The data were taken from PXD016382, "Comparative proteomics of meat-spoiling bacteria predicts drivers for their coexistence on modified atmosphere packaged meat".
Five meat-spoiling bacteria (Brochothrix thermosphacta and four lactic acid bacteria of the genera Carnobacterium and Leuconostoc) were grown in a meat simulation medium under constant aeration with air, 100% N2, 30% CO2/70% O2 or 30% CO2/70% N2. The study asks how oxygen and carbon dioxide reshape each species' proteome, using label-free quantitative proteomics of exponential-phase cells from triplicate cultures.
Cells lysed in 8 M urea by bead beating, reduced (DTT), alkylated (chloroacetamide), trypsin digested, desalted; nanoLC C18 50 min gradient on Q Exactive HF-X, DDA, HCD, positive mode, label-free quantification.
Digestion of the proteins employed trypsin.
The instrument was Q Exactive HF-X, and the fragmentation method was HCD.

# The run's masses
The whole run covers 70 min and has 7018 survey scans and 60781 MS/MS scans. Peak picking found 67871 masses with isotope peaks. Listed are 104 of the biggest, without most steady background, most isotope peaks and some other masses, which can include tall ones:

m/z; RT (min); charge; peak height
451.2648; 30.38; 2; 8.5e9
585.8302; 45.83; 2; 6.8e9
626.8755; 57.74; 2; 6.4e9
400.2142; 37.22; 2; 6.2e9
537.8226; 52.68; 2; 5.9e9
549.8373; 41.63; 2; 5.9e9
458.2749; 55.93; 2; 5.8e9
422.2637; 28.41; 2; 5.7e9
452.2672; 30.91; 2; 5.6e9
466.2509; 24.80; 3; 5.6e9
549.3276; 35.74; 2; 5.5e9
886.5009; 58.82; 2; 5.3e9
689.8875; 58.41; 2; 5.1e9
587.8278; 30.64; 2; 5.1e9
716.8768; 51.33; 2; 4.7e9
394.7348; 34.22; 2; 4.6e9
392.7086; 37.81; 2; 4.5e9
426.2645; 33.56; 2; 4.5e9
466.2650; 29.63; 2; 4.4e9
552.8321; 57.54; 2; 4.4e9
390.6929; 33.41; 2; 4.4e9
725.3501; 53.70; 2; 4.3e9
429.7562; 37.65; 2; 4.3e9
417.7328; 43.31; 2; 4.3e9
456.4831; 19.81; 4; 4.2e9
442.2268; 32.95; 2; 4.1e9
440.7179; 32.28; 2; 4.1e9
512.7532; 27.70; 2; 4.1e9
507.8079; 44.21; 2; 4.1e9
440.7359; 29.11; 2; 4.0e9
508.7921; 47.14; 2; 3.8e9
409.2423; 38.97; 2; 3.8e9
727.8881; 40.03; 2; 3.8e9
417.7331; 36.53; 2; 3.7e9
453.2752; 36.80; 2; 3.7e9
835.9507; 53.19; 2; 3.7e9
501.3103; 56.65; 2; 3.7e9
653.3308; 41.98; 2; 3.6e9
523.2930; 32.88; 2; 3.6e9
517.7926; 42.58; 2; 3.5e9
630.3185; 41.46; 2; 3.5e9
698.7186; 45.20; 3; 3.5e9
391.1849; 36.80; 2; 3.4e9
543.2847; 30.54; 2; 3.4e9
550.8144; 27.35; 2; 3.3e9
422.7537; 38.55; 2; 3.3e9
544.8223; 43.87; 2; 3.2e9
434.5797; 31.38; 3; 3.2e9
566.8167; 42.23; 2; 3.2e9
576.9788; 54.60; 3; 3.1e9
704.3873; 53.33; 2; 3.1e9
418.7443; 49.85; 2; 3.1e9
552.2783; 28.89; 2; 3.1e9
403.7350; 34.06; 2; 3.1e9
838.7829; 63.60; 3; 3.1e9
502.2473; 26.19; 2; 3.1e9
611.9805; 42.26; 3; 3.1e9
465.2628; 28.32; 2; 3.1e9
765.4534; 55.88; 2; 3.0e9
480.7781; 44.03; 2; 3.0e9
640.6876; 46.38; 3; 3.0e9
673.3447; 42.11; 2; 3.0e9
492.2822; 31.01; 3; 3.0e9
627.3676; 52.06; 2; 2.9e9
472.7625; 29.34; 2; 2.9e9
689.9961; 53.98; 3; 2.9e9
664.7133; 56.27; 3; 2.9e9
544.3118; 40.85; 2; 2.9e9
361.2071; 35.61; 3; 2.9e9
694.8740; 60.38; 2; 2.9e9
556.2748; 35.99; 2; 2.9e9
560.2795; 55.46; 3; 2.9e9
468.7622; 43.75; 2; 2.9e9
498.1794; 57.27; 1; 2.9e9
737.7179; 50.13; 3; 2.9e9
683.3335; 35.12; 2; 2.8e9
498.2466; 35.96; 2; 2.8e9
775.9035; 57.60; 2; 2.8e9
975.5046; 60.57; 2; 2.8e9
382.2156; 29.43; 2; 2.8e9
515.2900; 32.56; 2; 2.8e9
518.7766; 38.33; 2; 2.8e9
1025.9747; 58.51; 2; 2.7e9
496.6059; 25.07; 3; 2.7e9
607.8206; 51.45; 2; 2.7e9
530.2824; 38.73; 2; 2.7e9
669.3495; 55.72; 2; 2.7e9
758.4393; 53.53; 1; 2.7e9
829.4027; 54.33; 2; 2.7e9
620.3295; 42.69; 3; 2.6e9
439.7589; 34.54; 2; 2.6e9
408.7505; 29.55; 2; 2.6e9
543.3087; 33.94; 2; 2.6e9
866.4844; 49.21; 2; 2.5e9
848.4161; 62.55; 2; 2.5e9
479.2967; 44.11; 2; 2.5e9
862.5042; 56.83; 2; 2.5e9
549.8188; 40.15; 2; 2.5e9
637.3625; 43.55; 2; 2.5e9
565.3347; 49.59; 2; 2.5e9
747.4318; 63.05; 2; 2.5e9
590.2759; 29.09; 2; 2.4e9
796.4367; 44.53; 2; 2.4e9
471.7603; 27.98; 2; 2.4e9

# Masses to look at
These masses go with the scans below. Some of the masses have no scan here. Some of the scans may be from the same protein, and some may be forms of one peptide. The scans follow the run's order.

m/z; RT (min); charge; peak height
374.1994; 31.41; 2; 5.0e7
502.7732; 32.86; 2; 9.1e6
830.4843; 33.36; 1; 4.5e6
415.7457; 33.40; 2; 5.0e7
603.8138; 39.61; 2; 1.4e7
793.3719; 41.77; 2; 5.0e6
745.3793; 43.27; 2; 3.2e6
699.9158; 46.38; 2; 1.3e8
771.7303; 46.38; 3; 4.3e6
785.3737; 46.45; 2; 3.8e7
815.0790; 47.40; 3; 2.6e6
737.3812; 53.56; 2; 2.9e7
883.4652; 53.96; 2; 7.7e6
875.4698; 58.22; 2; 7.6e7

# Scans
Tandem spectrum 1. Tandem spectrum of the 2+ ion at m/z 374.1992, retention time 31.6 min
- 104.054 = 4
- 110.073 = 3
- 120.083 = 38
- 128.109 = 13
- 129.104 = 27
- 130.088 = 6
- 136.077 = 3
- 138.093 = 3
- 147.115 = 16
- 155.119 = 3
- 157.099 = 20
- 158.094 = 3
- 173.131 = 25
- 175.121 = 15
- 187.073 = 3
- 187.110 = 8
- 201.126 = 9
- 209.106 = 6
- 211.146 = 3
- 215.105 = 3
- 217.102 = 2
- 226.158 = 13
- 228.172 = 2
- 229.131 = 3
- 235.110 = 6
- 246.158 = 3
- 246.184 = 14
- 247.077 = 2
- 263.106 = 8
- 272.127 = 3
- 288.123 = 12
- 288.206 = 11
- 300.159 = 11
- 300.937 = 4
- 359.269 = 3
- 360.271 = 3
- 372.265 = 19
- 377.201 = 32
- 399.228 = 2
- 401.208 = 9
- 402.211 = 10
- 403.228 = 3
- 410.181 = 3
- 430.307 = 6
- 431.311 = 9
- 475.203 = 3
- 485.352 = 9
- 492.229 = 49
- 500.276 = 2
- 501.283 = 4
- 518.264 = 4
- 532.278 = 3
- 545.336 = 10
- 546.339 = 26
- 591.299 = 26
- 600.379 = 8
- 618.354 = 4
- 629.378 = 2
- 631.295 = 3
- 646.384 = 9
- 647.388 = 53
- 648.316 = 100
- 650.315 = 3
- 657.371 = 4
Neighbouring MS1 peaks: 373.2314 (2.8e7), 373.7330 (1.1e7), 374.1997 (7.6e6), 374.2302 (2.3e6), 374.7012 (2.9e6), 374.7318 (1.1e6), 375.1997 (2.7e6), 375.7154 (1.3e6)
Proposed peptides:
  VGVDMAR | 99%
Source protein: OsmC family protein (KII88_00260, A0AB35FW16)
Fragment annotation: imm(M) (104.054); a2+ (129.104); b2+ (157.099); y1-NH3+ (158.094); y1+ (175.121); int(VD-CO) (187.110); int(VD) (215.105); a3+ (228.172); y2-NH3+ (229.131); y2+ (246.158); int(DM) (247.077); int(GVD) (272.127); y3+ (377.201); y4-NH3+ (475.203); y4+ (492.229); y5+ (591.299); y6-NH3+ (631.295); y6+ (648.316)

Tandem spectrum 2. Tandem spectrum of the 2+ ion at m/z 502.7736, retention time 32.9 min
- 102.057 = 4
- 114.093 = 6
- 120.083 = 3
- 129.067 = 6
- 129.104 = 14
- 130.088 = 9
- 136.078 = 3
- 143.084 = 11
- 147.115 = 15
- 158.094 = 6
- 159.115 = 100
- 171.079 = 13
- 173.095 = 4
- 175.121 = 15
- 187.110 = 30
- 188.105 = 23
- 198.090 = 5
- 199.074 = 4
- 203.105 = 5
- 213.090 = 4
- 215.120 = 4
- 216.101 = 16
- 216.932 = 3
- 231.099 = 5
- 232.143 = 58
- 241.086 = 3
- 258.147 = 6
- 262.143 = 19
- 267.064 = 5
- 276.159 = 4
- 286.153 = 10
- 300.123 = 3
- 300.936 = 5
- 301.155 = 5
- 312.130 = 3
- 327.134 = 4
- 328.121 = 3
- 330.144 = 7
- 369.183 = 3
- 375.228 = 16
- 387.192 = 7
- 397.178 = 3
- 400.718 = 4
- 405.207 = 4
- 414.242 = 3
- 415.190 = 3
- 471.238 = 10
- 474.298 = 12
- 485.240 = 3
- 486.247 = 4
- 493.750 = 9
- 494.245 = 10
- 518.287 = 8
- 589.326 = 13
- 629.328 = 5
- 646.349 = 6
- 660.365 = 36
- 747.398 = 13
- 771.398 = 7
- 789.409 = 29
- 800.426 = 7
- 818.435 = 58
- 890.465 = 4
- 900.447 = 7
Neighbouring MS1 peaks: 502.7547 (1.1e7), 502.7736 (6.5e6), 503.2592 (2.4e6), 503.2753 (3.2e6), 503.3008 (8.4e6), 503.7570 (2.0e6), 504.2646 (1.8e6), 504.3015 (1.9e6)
Proposed peptides:
  SVATQLEEK | 99%
Source protein: ParB/RepB/Spo0J family partition protein (KII88_02680, A0AB35FYL5)
Fragment annotation: imm(E) (102.057); y1-H2O+ (129.104); y1-NH3+ (130.088); y1+ (147.115); a2+ (159.115); b2+ (187.110); b3+ (258.147); y2+ (276.159); int(ATQ) (301.155); y3-H2O+ (387.192); y7-H2O++ (400.718); y3+ (405.207); int(ATQL) (414.242); y4+ (518.287); y5+ (646.349); y6+ (747.398); y7-H2O+ (800.426); y7+ (818.435)

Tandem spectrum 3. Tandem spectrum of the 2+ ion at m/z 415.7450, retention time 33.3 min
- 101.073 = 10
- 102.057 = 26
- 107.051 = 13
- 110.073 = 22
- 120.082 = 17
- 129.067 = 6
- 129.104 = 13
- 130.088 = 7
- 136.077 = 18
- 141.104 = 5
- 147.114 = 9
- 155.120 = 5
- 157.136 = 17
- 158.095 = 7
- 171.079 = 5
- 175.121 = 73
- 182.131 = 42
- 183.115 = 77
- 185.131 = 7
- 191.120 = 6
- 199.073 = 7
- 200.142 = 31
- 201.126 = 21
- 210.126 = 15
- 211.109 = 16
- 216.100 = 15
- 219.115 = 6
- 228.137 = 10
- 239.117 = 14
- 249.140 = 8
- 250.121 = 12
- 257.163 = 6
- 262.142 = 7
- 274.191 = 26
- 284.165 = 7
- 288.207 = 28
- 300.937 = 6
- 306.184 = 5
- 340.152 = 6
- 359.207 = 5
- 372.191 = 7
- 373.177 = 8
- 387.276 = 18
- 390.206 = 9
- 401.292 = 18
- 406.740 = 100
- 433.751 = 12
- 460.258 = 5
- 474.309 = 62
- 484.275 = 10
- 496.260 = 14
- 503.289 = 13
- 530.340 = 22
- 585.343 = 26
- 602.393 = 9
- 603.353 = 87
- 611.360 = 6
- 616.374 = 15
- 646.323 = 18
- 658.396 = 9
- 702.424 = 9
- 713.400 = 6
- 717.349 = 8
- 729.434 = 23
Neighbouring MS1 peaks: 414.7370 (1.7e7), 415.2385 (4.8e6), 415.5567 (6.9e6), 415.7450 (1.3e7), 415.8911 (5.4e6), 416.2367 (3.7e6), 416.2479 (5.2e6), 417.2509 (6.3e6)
Proposed peptides:
  QVESLVR | 99%
Source protein: ParB/RepB/Spo0J family partition protein (KII88_02680, A0AB35FYL5)
Fragment annotation: a1+ (101.073); imm(E) (102.057); y1-NH3+ (158.095); y1+ (175.121); int(SL-H2O) (183.115); a2+ (200.142); int(SL) (201.126); b2-H2O+ (210.126); b2-NH3+ (211.109); b2+ (228.137); y2-NH3+ (257.163); y2+ (274.191); b3-NH3+ (340.152); y3+ (387.276); precursor-H2O++ (406.740); y4+ (474.309); y5-H2O+ (585.343); y5+ (603.353); y6+ (702.424)

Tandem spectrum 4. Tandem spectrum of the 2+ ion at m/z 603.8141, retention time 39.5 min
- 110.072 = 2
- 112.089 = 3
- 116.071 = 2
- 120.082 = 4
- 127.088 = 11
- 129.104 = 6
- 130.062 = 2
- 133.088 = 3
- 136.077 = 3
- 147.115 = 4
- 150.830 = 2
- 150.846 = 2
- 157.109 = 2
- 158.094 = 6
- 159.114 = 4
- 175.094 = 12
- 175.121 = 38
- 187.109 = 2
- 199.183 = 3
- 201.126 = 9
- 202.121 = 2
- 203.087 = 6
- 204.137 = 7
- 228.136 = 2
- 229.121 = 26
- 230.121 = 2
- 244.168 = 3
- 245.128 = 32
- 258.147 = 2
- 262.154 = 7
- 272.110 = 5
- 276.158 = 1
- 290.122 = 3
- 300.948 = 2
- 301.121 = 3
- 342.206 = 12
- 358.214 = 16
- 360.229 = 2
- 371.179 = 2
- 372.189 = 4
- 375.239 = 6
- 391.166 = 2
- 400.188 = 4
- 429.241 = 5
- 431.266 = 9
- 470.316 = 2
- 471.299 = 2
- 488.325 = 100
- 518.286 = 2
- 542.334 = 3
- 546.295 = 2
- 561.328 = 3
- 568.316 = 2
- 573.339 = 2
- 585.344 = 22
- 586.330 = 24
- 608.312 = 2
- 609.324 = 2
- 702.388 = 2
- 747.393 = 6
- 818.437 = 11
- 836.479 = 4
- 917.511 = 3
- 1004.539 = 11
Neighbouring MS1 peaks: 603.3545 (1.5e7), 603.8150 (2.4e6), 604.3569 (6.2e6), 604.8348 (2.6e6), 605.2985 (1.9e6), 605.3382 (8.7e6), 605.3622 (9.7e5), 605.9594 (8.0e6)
Against scan 2, the neutral mass is about 202.08 Da heavier. Shared peaks include scan 2's y1+, y2+, y4+, y6+ and y7+.
Proposed peptides:
  AMSVATQLEEK | 90%
Source protein: ParB/RepB/Spo0J family partition protein (KII88_02680, A0AB35FYL5)
Fragment annotation: y1-H2O+ (129.104); y1+ (147.115); a2+ (175.094); b2+ (203.087); y2-H2O+ (258.147); b3-H2O+ (272.110); y2+ (276.158); b3+ (290.122); b4-H2O+ (371.179); y4+ (518.286); y6+ (747.393); y7+ (818.437); y8+ (917.511); y9+ (1004.539)

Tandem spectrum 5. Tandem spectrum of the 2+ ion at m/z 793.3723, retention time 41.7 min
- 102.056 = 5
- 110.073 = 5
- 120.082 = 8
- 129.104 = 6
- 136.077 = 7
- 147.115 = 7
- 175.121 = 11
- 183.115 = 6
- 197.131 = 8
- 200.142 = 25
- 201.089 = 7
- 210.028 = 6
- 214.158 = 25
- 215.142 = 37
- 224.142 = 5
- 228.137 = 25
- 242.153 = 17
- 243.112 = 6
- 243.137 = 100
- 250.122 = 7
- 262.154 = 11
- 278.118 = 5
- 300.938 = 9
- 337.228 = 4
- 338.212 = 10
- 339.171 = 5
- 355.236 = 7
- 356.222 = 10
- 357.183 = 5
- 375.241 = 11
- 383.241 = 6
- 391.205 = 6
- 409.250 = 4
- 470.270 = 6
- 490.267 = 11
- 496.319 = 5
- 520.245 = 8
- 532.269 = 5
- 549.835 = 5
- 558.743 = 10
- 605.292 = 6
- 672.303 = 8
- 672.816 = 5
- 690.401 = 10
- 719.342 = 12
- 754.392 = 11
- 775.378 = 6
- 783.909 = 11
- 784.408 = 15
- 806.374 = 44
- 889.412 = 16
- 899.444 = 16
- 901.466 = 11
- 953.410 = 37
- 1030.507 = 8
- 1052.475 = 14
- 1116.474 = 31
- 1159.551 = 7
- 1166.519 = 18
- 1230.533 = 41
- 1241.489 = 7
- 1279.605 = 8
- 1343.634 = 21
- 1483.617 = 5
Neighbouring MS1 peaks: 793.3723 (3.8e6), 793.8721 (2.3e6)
Proposed peptides:
  IEINYM[+15.9949]SNDDLSR | 99%
Source protein: ParB/RepB/Spo0J family partition protein (KII88_02680, A0AB35FYL5)
Fragment annotation: imm(E) (102.056); imm(Y) (136.077); y1+ (175.121); int(IN-CO) (200.142); a2+ (215.142); int(IN) (228.137); b2+ (243.137); int(NY-CO) (250.122); y2+ (262.154); int(NY) (278.118); b3-H2O+ (338.212); int(EIN-H2O) (339.171); b3+ (356.222); int(EIN) (357.183); y3+ (375.241); int(INY) (391.205); b4+ (470.270); y4+ (490.267); int(EINY) (520.245); y9++ (558.743); y5+ (605.292); y11++ (672.303); y6+ (719.342); y7+ (806.374); y8-CH4SO+ (889.412); y8+ (953.410); y9-CH4SO+ (1052.475); y9+ (1116.474); y10-CH4SO+ (1166.519); y10+ (1230.533); y11-CH4SO+ (1279.605)

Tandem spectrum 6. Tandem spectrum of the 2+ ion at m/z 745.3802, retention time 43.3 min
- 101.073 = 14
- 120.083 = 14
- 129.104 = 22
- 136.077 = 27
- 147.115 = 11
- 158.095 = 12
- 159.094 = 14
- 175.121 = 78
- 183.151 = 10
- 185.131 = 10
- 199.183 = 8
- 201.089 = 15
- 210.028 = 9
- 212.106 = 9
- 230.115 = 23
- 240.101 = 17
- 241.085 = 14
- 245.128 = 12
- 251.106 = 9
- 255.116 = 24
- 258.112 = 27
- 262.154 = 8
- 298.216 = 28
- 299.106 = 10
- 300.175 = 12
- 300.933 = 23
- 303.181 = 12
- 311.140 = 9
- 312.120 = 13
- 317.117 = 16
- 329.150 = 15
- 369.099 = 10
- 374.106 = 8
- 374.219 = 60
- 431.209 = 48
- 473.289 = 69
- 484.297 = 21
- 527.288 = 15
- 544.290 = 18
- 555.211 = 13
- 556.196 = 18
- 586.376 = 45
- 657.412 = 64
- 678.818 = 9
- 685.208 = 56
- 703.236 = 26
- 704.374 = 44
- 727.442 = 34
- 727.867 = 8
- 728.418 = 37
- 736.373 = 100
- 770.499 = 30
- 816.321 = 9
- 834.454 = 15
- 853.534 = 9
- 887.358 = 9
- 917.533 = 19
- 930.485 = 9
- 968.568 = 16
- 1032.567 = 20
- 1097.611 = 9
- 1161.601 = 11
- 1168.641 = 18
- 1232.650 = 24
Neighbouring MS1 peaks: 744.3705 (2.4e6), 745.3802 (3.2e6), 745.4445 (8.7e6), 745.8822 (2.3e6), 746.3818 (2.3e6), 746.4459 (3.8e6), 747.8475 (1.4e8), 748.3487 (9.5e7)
Proposed peptides:
  QEAEDM[+15.9949]LAIVAQR | 99%
Source protein: OsmC family protein (KII88_00260, A0AB35FW16)
Fragment annotation: a1+ (101.073); y1-NH3+ (158.095); y1+ (175.121); int(LA) (185.131); int(EA) (201.089); a2+ (230.115); b2-H2O+ (240.101); b2-NH3+ (241.085); b2+ (258.112); int(LAI) (298.216); y2+ (303.181); b3-H2O+ (311.140); b3-NH3+ (312.120); b3+ (329.150); y3+ (374.219); y4+ (473.289); b5-H2O+ (555.211); b5-NH3+ (556.196); y5+ (586.376); y6+ (657.412); b6-NH3+ (703.236); precursor-H2O++ (736.373); y7+ (770.499); b7-NH3+ (816.321); y8-CH4SO+ (853.534); b8-NH3+ (887.358); y8+ (917.533); y9-CH4SO+ (968.568); y9+ (1032.567); y10-CH4SO+ (1097.611); y10+ (1161.601); y11-CH4SO+ (1168.641); y11+ (1232.650)

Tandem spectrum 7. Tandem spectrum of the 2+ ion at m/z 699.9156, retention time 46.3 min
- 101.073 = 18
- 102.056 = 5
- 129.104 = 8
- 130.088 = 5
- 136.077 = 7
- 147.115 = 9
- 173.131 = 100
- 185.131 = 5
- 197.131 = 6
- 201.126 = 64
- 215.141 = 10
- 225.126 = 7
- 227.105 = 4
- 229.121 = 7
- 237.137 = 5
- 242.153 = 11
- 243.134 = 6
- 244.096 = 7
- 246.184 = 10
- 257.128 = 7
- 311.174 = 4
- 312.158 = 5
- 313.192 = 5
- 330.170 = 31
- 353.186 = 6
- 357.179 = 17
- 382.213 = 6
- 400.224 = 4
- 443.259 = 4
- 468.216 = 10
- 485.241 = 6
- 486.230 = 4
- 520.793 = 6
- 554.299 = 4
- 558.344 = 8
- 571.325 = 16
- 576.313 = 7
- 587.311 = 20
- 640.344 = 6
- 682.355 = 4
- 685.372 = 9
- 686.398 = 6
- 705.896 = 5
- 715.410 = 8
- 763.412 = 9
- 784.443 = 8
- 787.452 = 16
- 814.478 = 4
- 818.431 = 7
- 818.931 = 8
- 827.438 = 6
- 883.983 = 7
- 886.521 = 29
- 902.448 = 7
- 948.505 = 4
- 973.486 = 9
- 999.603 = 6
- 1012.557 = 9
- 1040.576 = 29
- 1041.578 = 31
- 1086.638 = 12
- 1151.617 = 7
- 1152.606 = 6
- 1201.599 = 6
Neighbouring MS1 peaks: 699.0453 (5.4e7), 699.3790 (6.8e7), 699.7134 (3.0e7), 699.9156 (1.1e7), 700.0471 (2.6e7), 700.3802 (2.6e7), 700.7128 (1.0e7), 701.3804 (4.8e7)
Proposed peptides:
  IAQSIVTQGLNVR | 90%
Source protein: ParB/RepB/Spo0J family partition protein (KII88_02680, A0AB35FYL5)
Fragment annotation: imm(Q) (101.073); b2+ (185.131); b3+ (313.192); b4-H2O+ (382.213); b4+ (400.224); y5+ (558.344); y6+ (686.398); y7+ (787.452); y8+ (886.521); y9+ (999.603); y10+ (1086.638)

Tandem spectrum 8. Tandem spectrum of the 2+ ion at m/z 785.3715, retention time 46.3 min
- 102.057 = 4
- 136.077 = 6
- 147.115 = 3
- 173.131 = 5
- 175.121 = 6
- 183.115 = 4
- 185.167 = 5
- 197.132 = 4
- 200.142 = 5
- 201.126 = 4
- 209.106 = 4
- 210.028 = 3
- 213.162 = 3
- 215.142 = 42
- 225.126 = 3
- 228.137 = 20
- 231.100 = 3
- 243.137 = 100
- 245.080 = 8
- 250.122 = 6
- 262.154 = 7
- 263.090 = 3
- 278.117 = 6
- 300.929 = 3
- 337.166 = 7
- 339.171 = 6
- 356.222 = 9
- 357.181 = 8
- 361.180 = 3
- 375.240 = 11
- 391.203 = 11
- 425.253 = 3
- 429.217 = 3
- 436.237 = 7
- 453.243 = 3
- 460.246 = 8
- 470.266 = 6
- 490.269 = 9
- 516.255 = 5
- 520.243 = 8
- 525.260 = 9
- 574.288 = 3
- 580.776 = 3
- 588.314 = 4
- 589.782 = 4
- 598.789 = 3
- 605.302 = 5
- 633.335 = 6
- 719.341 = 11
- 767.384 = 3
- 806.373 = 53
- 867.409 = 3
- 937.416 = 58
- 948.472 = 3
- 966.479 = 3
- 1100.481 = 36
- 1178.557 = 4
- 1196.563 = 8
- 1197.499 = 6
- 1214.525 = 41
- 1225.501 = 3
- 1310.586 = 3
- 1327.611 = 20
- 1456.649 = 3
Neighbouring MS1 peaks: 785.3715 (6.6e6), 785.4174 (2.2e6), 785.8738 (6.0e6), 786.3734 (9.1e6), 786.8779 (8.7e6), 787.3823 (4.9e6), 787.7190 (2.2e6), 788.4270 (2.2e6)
Compared with scan 5, this peptide measures about 16.00 Da lighter. The peaks in common include scan 5's b4+, y1+, y2+, y3+, y4+, y5+, y6+ and y7+. Moved by the same mass: that scan's y8+ to 937.416, y9+ to 1100.481, y10+ to 1214.525.
Proposed peptides:
  IEINYMSNDDLSR | 99%
Source protein: ParB/RepB/Spo0J family partition protein (KII88_02680, A0AB35FYL5)
Fragment annotation: imm(E) (102.057); imm(Y) (136.077); int(LS-CO) (173.131); y1+ (175.121); int(LS-H2O) (183.115); int(IN-CO) (200.142); int(LS) (201.126); a2+ (215.142); b2-H2O+ (225.126); int(IN) (228.137); b2+ (243.137); int(NY-CO) (250.122); y2+ (262.154); int(NY) (278.117); int(EIN-H2O) (339.171); b3+ (356.222); int(EIN) (357.181); y3+ (375.240); int(INY) (391.203); b4-NH3+ (453.243); b4+ (470.266); y4+ (490.269); int(EINY) (520.243); y5+ (605.302); b5+ (633.335); y6+ (719.341); y7+ (806.373); y8+ (937.416); y9+ (1100.481); y10-NH3+ (1197.499); y10+ (1214.525); y11-NH3+ (1310.586); y11+ (1327.611); y12+ (1456.649)

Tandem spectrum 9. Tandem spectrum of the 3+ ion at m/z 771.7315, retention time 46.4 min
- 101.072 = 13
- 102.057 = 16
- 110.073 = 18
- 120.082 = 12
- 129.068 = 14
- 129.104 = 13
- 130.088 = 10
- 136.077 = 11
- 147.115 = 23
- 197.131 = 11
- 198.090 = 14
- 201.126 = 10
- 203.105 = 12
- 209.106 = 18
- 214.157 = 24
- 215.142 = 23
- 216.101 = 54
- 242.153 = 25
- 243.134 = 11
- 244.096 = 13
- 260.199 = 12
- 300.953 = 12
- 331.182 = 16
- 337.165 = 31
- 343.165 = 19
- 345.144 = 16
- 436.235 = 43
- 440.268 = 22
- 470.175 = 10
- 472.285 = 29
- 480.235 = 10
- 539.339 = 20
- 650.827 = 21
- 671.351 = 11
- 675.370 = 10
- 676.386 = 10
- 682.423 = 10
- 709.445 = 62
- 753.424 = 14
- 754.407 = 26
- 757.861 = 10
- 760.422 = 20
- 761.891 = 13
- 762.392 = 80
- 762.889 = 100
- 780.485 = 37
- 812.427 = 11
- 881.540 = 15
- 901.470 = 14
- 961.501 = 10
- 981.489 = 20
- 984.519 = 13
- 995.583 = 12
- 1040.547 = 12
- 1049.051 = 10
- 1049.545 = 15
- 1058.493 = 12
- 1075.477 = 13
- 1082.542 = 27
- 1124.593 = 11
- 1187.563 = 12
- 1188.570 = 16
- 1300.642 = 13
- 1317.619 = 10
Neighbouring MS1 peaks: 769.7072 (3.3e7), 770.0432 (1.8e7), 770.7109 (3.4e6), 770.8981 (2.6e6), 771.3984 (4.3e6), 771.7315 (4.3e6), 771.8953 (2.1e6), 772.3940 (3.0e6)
Proposed peptides:
  TNESLYHTEIENTAGLVGHVK selected as M+1 | 99%
Source protein: OsmC family protein (KII88_00260, A0AB35FW16)
Fragment annotation: imm(E) (102.057); imm(H) (110.073); y1-H2O+ (129.104); y1-NH3+ (130.088); imm(Y) (136.077); y1+ (147.115); b2-H2O+ (198.090); b2+ (216.101); int(AGL) (242.153); b3+ (345.144); y4+ (440.268); y5+ (539.339); y13-NH3++ (675.370); y7+ (709.445); b13-H2O++ (757.861); y8+ (780.485); y9+ (881.540); y18++ (984.519); y10+ (995.583); y19-NH3++ (1040.547); y19++ (1049.051); y19++ isotope (1049.545); b9+ (1075.477); b10+ (1188.570); b11+ (1317.619)

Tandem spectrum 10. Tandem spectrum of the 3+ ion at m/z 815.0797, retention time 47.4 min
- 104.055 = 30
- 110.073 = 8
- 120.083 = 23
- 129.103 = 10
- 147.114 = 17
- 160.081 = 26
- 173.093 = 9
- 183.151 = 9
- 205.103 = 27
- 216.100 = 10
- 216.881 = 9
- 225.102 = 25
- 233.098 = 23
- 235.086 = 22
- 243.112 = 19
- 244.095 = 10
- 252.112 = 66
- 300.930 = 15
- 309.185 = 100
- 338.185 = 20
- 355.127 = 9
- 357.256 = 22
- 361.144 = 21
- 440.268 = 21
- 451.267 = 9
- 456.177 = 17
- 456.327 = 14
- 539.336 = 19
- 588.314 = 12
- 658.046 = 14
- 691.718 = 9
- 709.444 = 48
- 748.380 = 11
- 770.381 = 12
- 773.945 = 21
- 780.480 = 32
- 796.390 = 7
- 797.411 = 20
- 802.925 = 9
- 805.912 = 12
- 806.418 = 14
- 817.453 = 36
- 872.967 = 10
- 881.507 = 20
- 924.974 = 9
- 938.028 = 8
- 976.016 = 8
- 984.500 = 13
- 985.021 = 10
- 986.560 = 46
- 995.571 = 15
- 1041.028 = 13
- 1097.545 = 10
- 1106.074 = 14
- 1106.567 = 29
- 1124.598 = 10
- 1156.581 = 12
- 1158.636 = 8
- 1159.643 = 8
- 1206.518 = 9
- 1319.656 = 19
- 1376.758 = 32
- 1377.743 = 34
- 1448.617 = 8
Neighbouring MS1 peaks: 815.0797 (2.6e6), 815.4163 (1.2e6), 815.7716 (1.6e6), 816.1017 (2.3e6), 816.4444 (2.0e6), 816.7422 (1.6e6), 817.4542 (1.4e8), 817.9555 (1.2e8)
Proposed peptides:
  MTNESLYHTEIENTAGLVGHVK | 99%
Source protein: OsmC family protein (KII88_00260, A0AB35FW16)
Fragment annotation: imm(M) (104.055); imm(H) (110.073); y1-H2O+ (129.103); y1+ (147.114); a2+ (205.103); b2+ (233.098); y4+ (440.268); y5+ (539.336); y7+ (709.444); y8+ (780.480); y15++ (802.925); y9+ (881.507); y18-NH3++ (976.016); y18++ (984.500); y10+ (995.571); y20-NH3++ (1097.545); y20++ (1106.074); y20++ isotope (1106.567); y11+ (1124.598); y21++ (1156.581); b10+ (1206.518); b12+ (1448.617)

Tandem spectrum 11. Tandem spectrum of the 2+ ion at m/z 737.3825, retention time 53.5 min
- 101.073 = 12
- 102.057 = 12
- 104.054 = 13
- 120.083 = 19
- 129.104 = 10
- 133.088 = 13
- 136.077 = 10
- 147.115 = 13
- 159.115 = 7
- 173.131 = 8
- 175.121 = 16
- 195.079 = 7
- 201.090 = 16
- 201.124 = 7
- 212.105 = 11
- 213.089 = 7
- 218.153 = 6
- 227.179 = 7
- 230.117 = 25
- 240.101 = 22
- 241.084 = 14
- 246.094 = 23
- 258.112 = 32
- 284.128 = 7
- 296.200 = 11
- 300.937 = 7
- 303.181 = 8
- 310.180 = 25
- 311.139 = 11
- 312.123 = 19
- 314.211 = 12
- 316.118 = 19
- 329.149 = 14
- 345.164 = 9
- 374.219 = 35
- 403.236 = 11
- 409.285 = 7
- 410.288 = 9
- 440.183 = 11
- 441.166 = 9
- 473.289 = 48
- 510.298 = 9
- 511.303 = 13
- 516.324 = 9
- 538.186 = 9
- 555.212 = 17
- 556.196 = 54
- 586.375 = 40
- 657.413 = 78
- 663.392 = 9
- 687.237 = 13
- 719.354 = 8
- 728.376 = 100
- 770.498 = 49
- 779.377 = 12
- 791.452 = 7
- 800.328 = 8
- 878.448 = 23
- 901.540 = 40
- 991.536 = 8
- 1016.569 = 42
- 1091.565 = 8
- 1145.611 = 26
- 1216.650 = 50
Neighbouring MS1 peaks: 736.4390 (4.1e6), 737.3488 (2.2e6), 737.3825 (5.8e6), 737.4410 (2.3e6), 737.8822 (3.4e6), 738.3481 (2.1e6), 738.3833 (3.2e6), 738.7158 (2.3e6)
Relative to scan 6, the neutral mass is about 16.00 Da lighter. Shared peaks include that scan's b3+, y1+, y2+, y3+, y4+, y5+, y6+ and y7+. Moved by the same mass: that scan's y8+ to 901.540, y9+ to 1016.569, y10+ to 1145.611, y11+ to 1216.650.
Proposed peptides:
  QEAEDMLAIVAQR | 99%
Source protein: OsmC family protein (KII88_00260, A0AB35FW16)
Fragment annotation: a1+ (101.073); imm(E) (102.057); imm(M) (104.054); y1+ (175.121); int(EA) (201.090); a2+ (230.117); b2-H2O+ (240.101); b2-NH3+ (241.084); b2+ (258.112); y2+ (303.181); b3-H2O+ (311.139); b3-NH3+ (312.123); int(AED) (316.118); b3+ (329.149); y3+ (374.219); b4-H2O+ (440.183); b4-NH3+ (441.166); y4+ (473.289); b5-H2O+ (555.212); b5-NH3+ (556.196); y5+ (586.375); y6+ (657.413); b6-NH3+ (687.237); precursor-H2O++ (728.376); y7+ (770.498); b7-NH3+ (800.328); y8+ (901.540); y9+ (1016.569); y10+ (1145.611); y11+ (1216.650)
Probably mixed in: LGEHNIDVLEGNEQFINAAK [z=3] - y1+ (147.115); y2+ (218.153); y4+ (403.236); y5+ (516.324); y6+ (663.392); b7+ (779.377); y7+ (791.452); b8+ (878.448); b9+ (991.536); y10+ (1091.565)

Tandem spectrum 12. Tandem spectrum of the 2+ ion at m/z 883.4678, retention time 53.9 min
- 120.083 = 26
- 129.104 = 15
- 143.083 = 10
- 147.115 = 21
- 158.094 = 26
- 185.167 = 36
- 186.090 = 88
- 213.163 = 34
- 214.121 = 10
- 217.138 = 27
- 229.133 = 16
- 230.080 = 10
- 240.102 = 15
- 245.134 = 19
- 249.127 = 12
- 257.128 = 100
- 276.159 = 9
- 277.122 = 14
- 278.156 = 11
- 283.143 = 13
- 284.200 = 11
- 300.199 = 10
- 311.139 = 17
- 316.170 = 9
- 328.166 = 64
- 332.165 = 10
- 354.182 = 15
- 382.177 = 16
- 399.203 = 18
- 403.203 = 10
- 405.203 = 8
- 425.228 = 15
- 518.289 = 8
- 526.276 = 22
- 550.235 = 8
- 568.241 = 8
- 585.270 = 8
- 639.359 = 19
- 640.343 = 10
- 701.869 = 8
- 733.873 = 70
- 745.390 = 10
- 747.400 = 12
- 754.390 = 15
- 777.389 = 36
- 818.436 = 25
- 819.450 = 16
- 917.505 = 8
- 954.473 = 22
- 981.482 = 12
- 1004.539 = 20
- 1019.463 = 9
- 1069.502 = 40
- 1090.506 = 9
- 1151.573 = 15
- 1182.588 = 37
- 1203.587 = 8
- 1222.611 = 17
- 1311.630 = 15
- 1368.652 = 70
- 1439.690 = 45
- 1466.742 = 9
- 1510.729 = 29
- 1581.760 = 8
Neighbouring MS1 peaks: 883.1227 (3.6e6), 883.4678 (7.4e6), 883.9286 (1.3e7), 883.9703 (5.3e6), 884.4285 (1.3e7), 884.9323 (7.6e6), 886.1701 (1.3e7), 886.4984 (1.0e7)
Against scan 4, this peptide measures about 559.31 Da heavier. Recurring here: that scan's y1+, y2+, y4+, y6+, y7+, y8+ and y9+.
Proposed peptides:
  IVSPFAM[+15.9949]SVATQLEEK | 99%
Source protein: ParB/RepB/Spo0J family partition protein (KII88_02680, A0AB35FYL5)
Fragment annotation: imm(F) (120.083); y1-H2O+ (129.104); y1+ (147.115); a2+ (185.167); b2+ (213.163); y2+ (276.159); b3+ (300.199); int(PFA) (316.170); int(SPF) (332.165); int(SPFA) (403.203); y3+ (405.203); y4+ (518.289); y13-CH4SO++ (701.869); y13++ (733.873); y14-CH4SO++ (745.390); y6+ (747.400); y14++ (777.389); y7+ (818.436); y8+ (917.505); y9+ (1004.539); y10+ (1151.573); y11+ (1222.611); y13+ (1466.742)

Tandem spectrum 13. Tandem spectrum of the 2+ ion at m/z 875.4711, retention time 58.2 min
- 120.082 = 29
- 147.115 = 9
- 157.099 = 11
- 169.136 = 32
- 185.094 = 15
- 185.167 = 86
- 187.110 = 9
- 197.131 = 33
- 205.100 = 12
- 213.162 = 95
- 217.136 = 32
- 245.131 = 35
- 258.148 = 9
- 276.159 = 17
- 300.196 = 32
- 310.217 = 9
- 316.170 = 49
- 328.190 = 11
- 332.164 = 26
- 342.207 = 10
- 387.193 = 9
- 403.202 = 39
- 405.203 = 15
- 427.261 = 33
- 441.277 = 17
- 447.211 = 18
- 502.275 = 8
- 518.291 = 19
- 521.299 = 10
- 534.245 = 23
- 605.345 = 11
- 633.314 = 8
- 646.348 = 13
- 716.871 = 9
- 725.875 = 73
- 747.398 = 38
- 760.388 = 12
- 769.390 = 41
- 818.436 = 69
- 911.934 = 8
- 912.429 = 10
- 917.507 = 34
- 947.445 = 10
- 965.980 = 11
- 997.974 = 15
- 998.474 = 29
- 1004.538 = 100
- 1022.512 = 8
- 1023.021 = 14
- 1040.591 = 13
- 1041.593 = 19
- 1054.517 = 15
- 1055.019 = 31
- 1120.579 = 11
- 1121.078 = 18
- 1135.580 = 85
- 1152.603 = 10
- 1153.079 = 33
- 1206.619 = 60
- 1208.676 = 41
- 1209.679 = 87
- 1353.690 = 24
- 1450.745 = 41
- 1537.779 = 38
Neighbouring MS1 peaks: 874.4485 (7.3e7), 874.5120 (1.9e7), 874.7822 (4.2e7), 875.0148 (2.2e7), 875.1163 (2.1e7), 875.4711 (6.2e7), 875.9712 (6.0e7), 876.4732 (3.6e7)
Compared with scan 12, the neutral mass is about 15.99 Da lighter. Shared peaks include that scan's y1+, y2+, y3+, y4+, y6+, y7+, y8+ and y9+. Shifted by that mass, divided by the ion's charge: scan 12's y10+ to 1135.580, y11+ to 1206.619, y13+ to 1450.745, y13++ to 725.875, y14++ to 769.390.
Proposed peptides:
  IVSPFAMSVATQLEEK | 99%
Source protein: ParB/RepB/Spo0J family partition protein (KII88_02680, A0AB35FYL5)
Fragment annotation: imm(F) (120.082); y1+ (147.115); int(SP-CO) (157.099); int(SP) (185.094); a2+ (185.167); int(VS) (187.110); b2+ (213.162); int(PF-CO) (217.136); int(PF) (245.131); y2-H2O+ (258.148); y2+ (276.159); b3+ (300.196); int(PFA) (316.170); int(SPF) (332.164); y3-H2O+ (387.193); int(SPFA) (403.202); y3+ (405.203); int(PFAM) (447.211); y4+ (518.291); int(PFAMS) (534.245); int(PFAMSV) (633.314); y5+ (646.348); y13-H2O++ (716.871); y13++ (725.875); y6+ (747.398); y14-H2O++ (760.388); y14++ (769.390); y7+ (818.436); y8+ (917.507); y9+ (1004.538); y10+ (1135.580); y11+ (1206.619); y12+ (1353.690); y13+ (1450.745); y14+ (1537.779)

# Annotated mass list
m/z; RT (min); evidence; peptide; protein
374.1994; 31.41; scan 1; VGVDMAR; OsmC family protein (A0AB35FW16)
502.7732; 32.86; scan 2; SVATQLEEK; ParB/RepB/Spo0J family partition protein (A0AB35FYL5)
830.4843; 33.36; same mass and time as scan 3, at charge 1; QVESLVR; ParB/RepB/Spo0J family partition protein (A0AB35FYL5)
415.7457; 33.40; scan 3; QVESLVR; ParB/RepB/Spo0J family partition protein (A0AB35FYL5)
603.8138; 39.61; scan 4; AMSVATQLEEK; ParB/RepB/Spo0J family partition protein (A0AB35FYL5)
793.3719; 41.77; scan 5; IEINYM[+15.9949]SNDDLSR; ParB/RepB/Spo0J family partition protein (A0AB35FYL5)
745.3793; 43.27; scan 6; QEAEDM[+15.9949]LAIVAQR; OsmC family protein (A0AB35FW16)
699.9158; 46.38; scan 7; IAQSIVTQGLNVR; ParB/RepB/Spo0J family partition protein (A0AB35FYL5)
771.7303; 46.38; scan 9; TNESLYHTEIENTAGLVGHVK selected as M+1; OsmC family protein (A0AB35FW16)
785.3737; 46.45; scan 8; IEINYMSNDDLSR; ParB/RepB/Spo0J family partition protein (A0AB35FYL5)
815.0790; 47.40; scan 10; MTNESLYHTEIENTAGLVGHVK; OsmC family protein (A0AB35FW16)
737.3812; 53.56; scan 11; QEAEDMLAIVAQR; OsmC family protein (A0AB35FW16)
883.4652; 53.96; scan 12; IVSPFAM[+15.9949]SVATQLEEK; ParB/RepB/Spo0J family partition protein (A0AB35FYL5)
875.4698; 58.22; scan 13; IVSPFAMSVATQLEEK; ParB/RepB/Spo0J family partition protein (A0AB35FYL5)

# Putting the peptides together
- Scans 1, 6, 9, 10 and 11: 4 peptides of OsmC family protein (KII88_00260, A0AB35FW16). These scans cover residues 1-22, 78-84 and 105-117 of its 142 residues.
- Scans 2, 3, 4, 5, 7, 8, 12 and 13: 6 peptides of ParB/RepB/Spo0J family partition protein (KII88_02680, A0AB35FYL5). These scans cover residues 213-232, 245-260 and 277-289 of its 299 residues.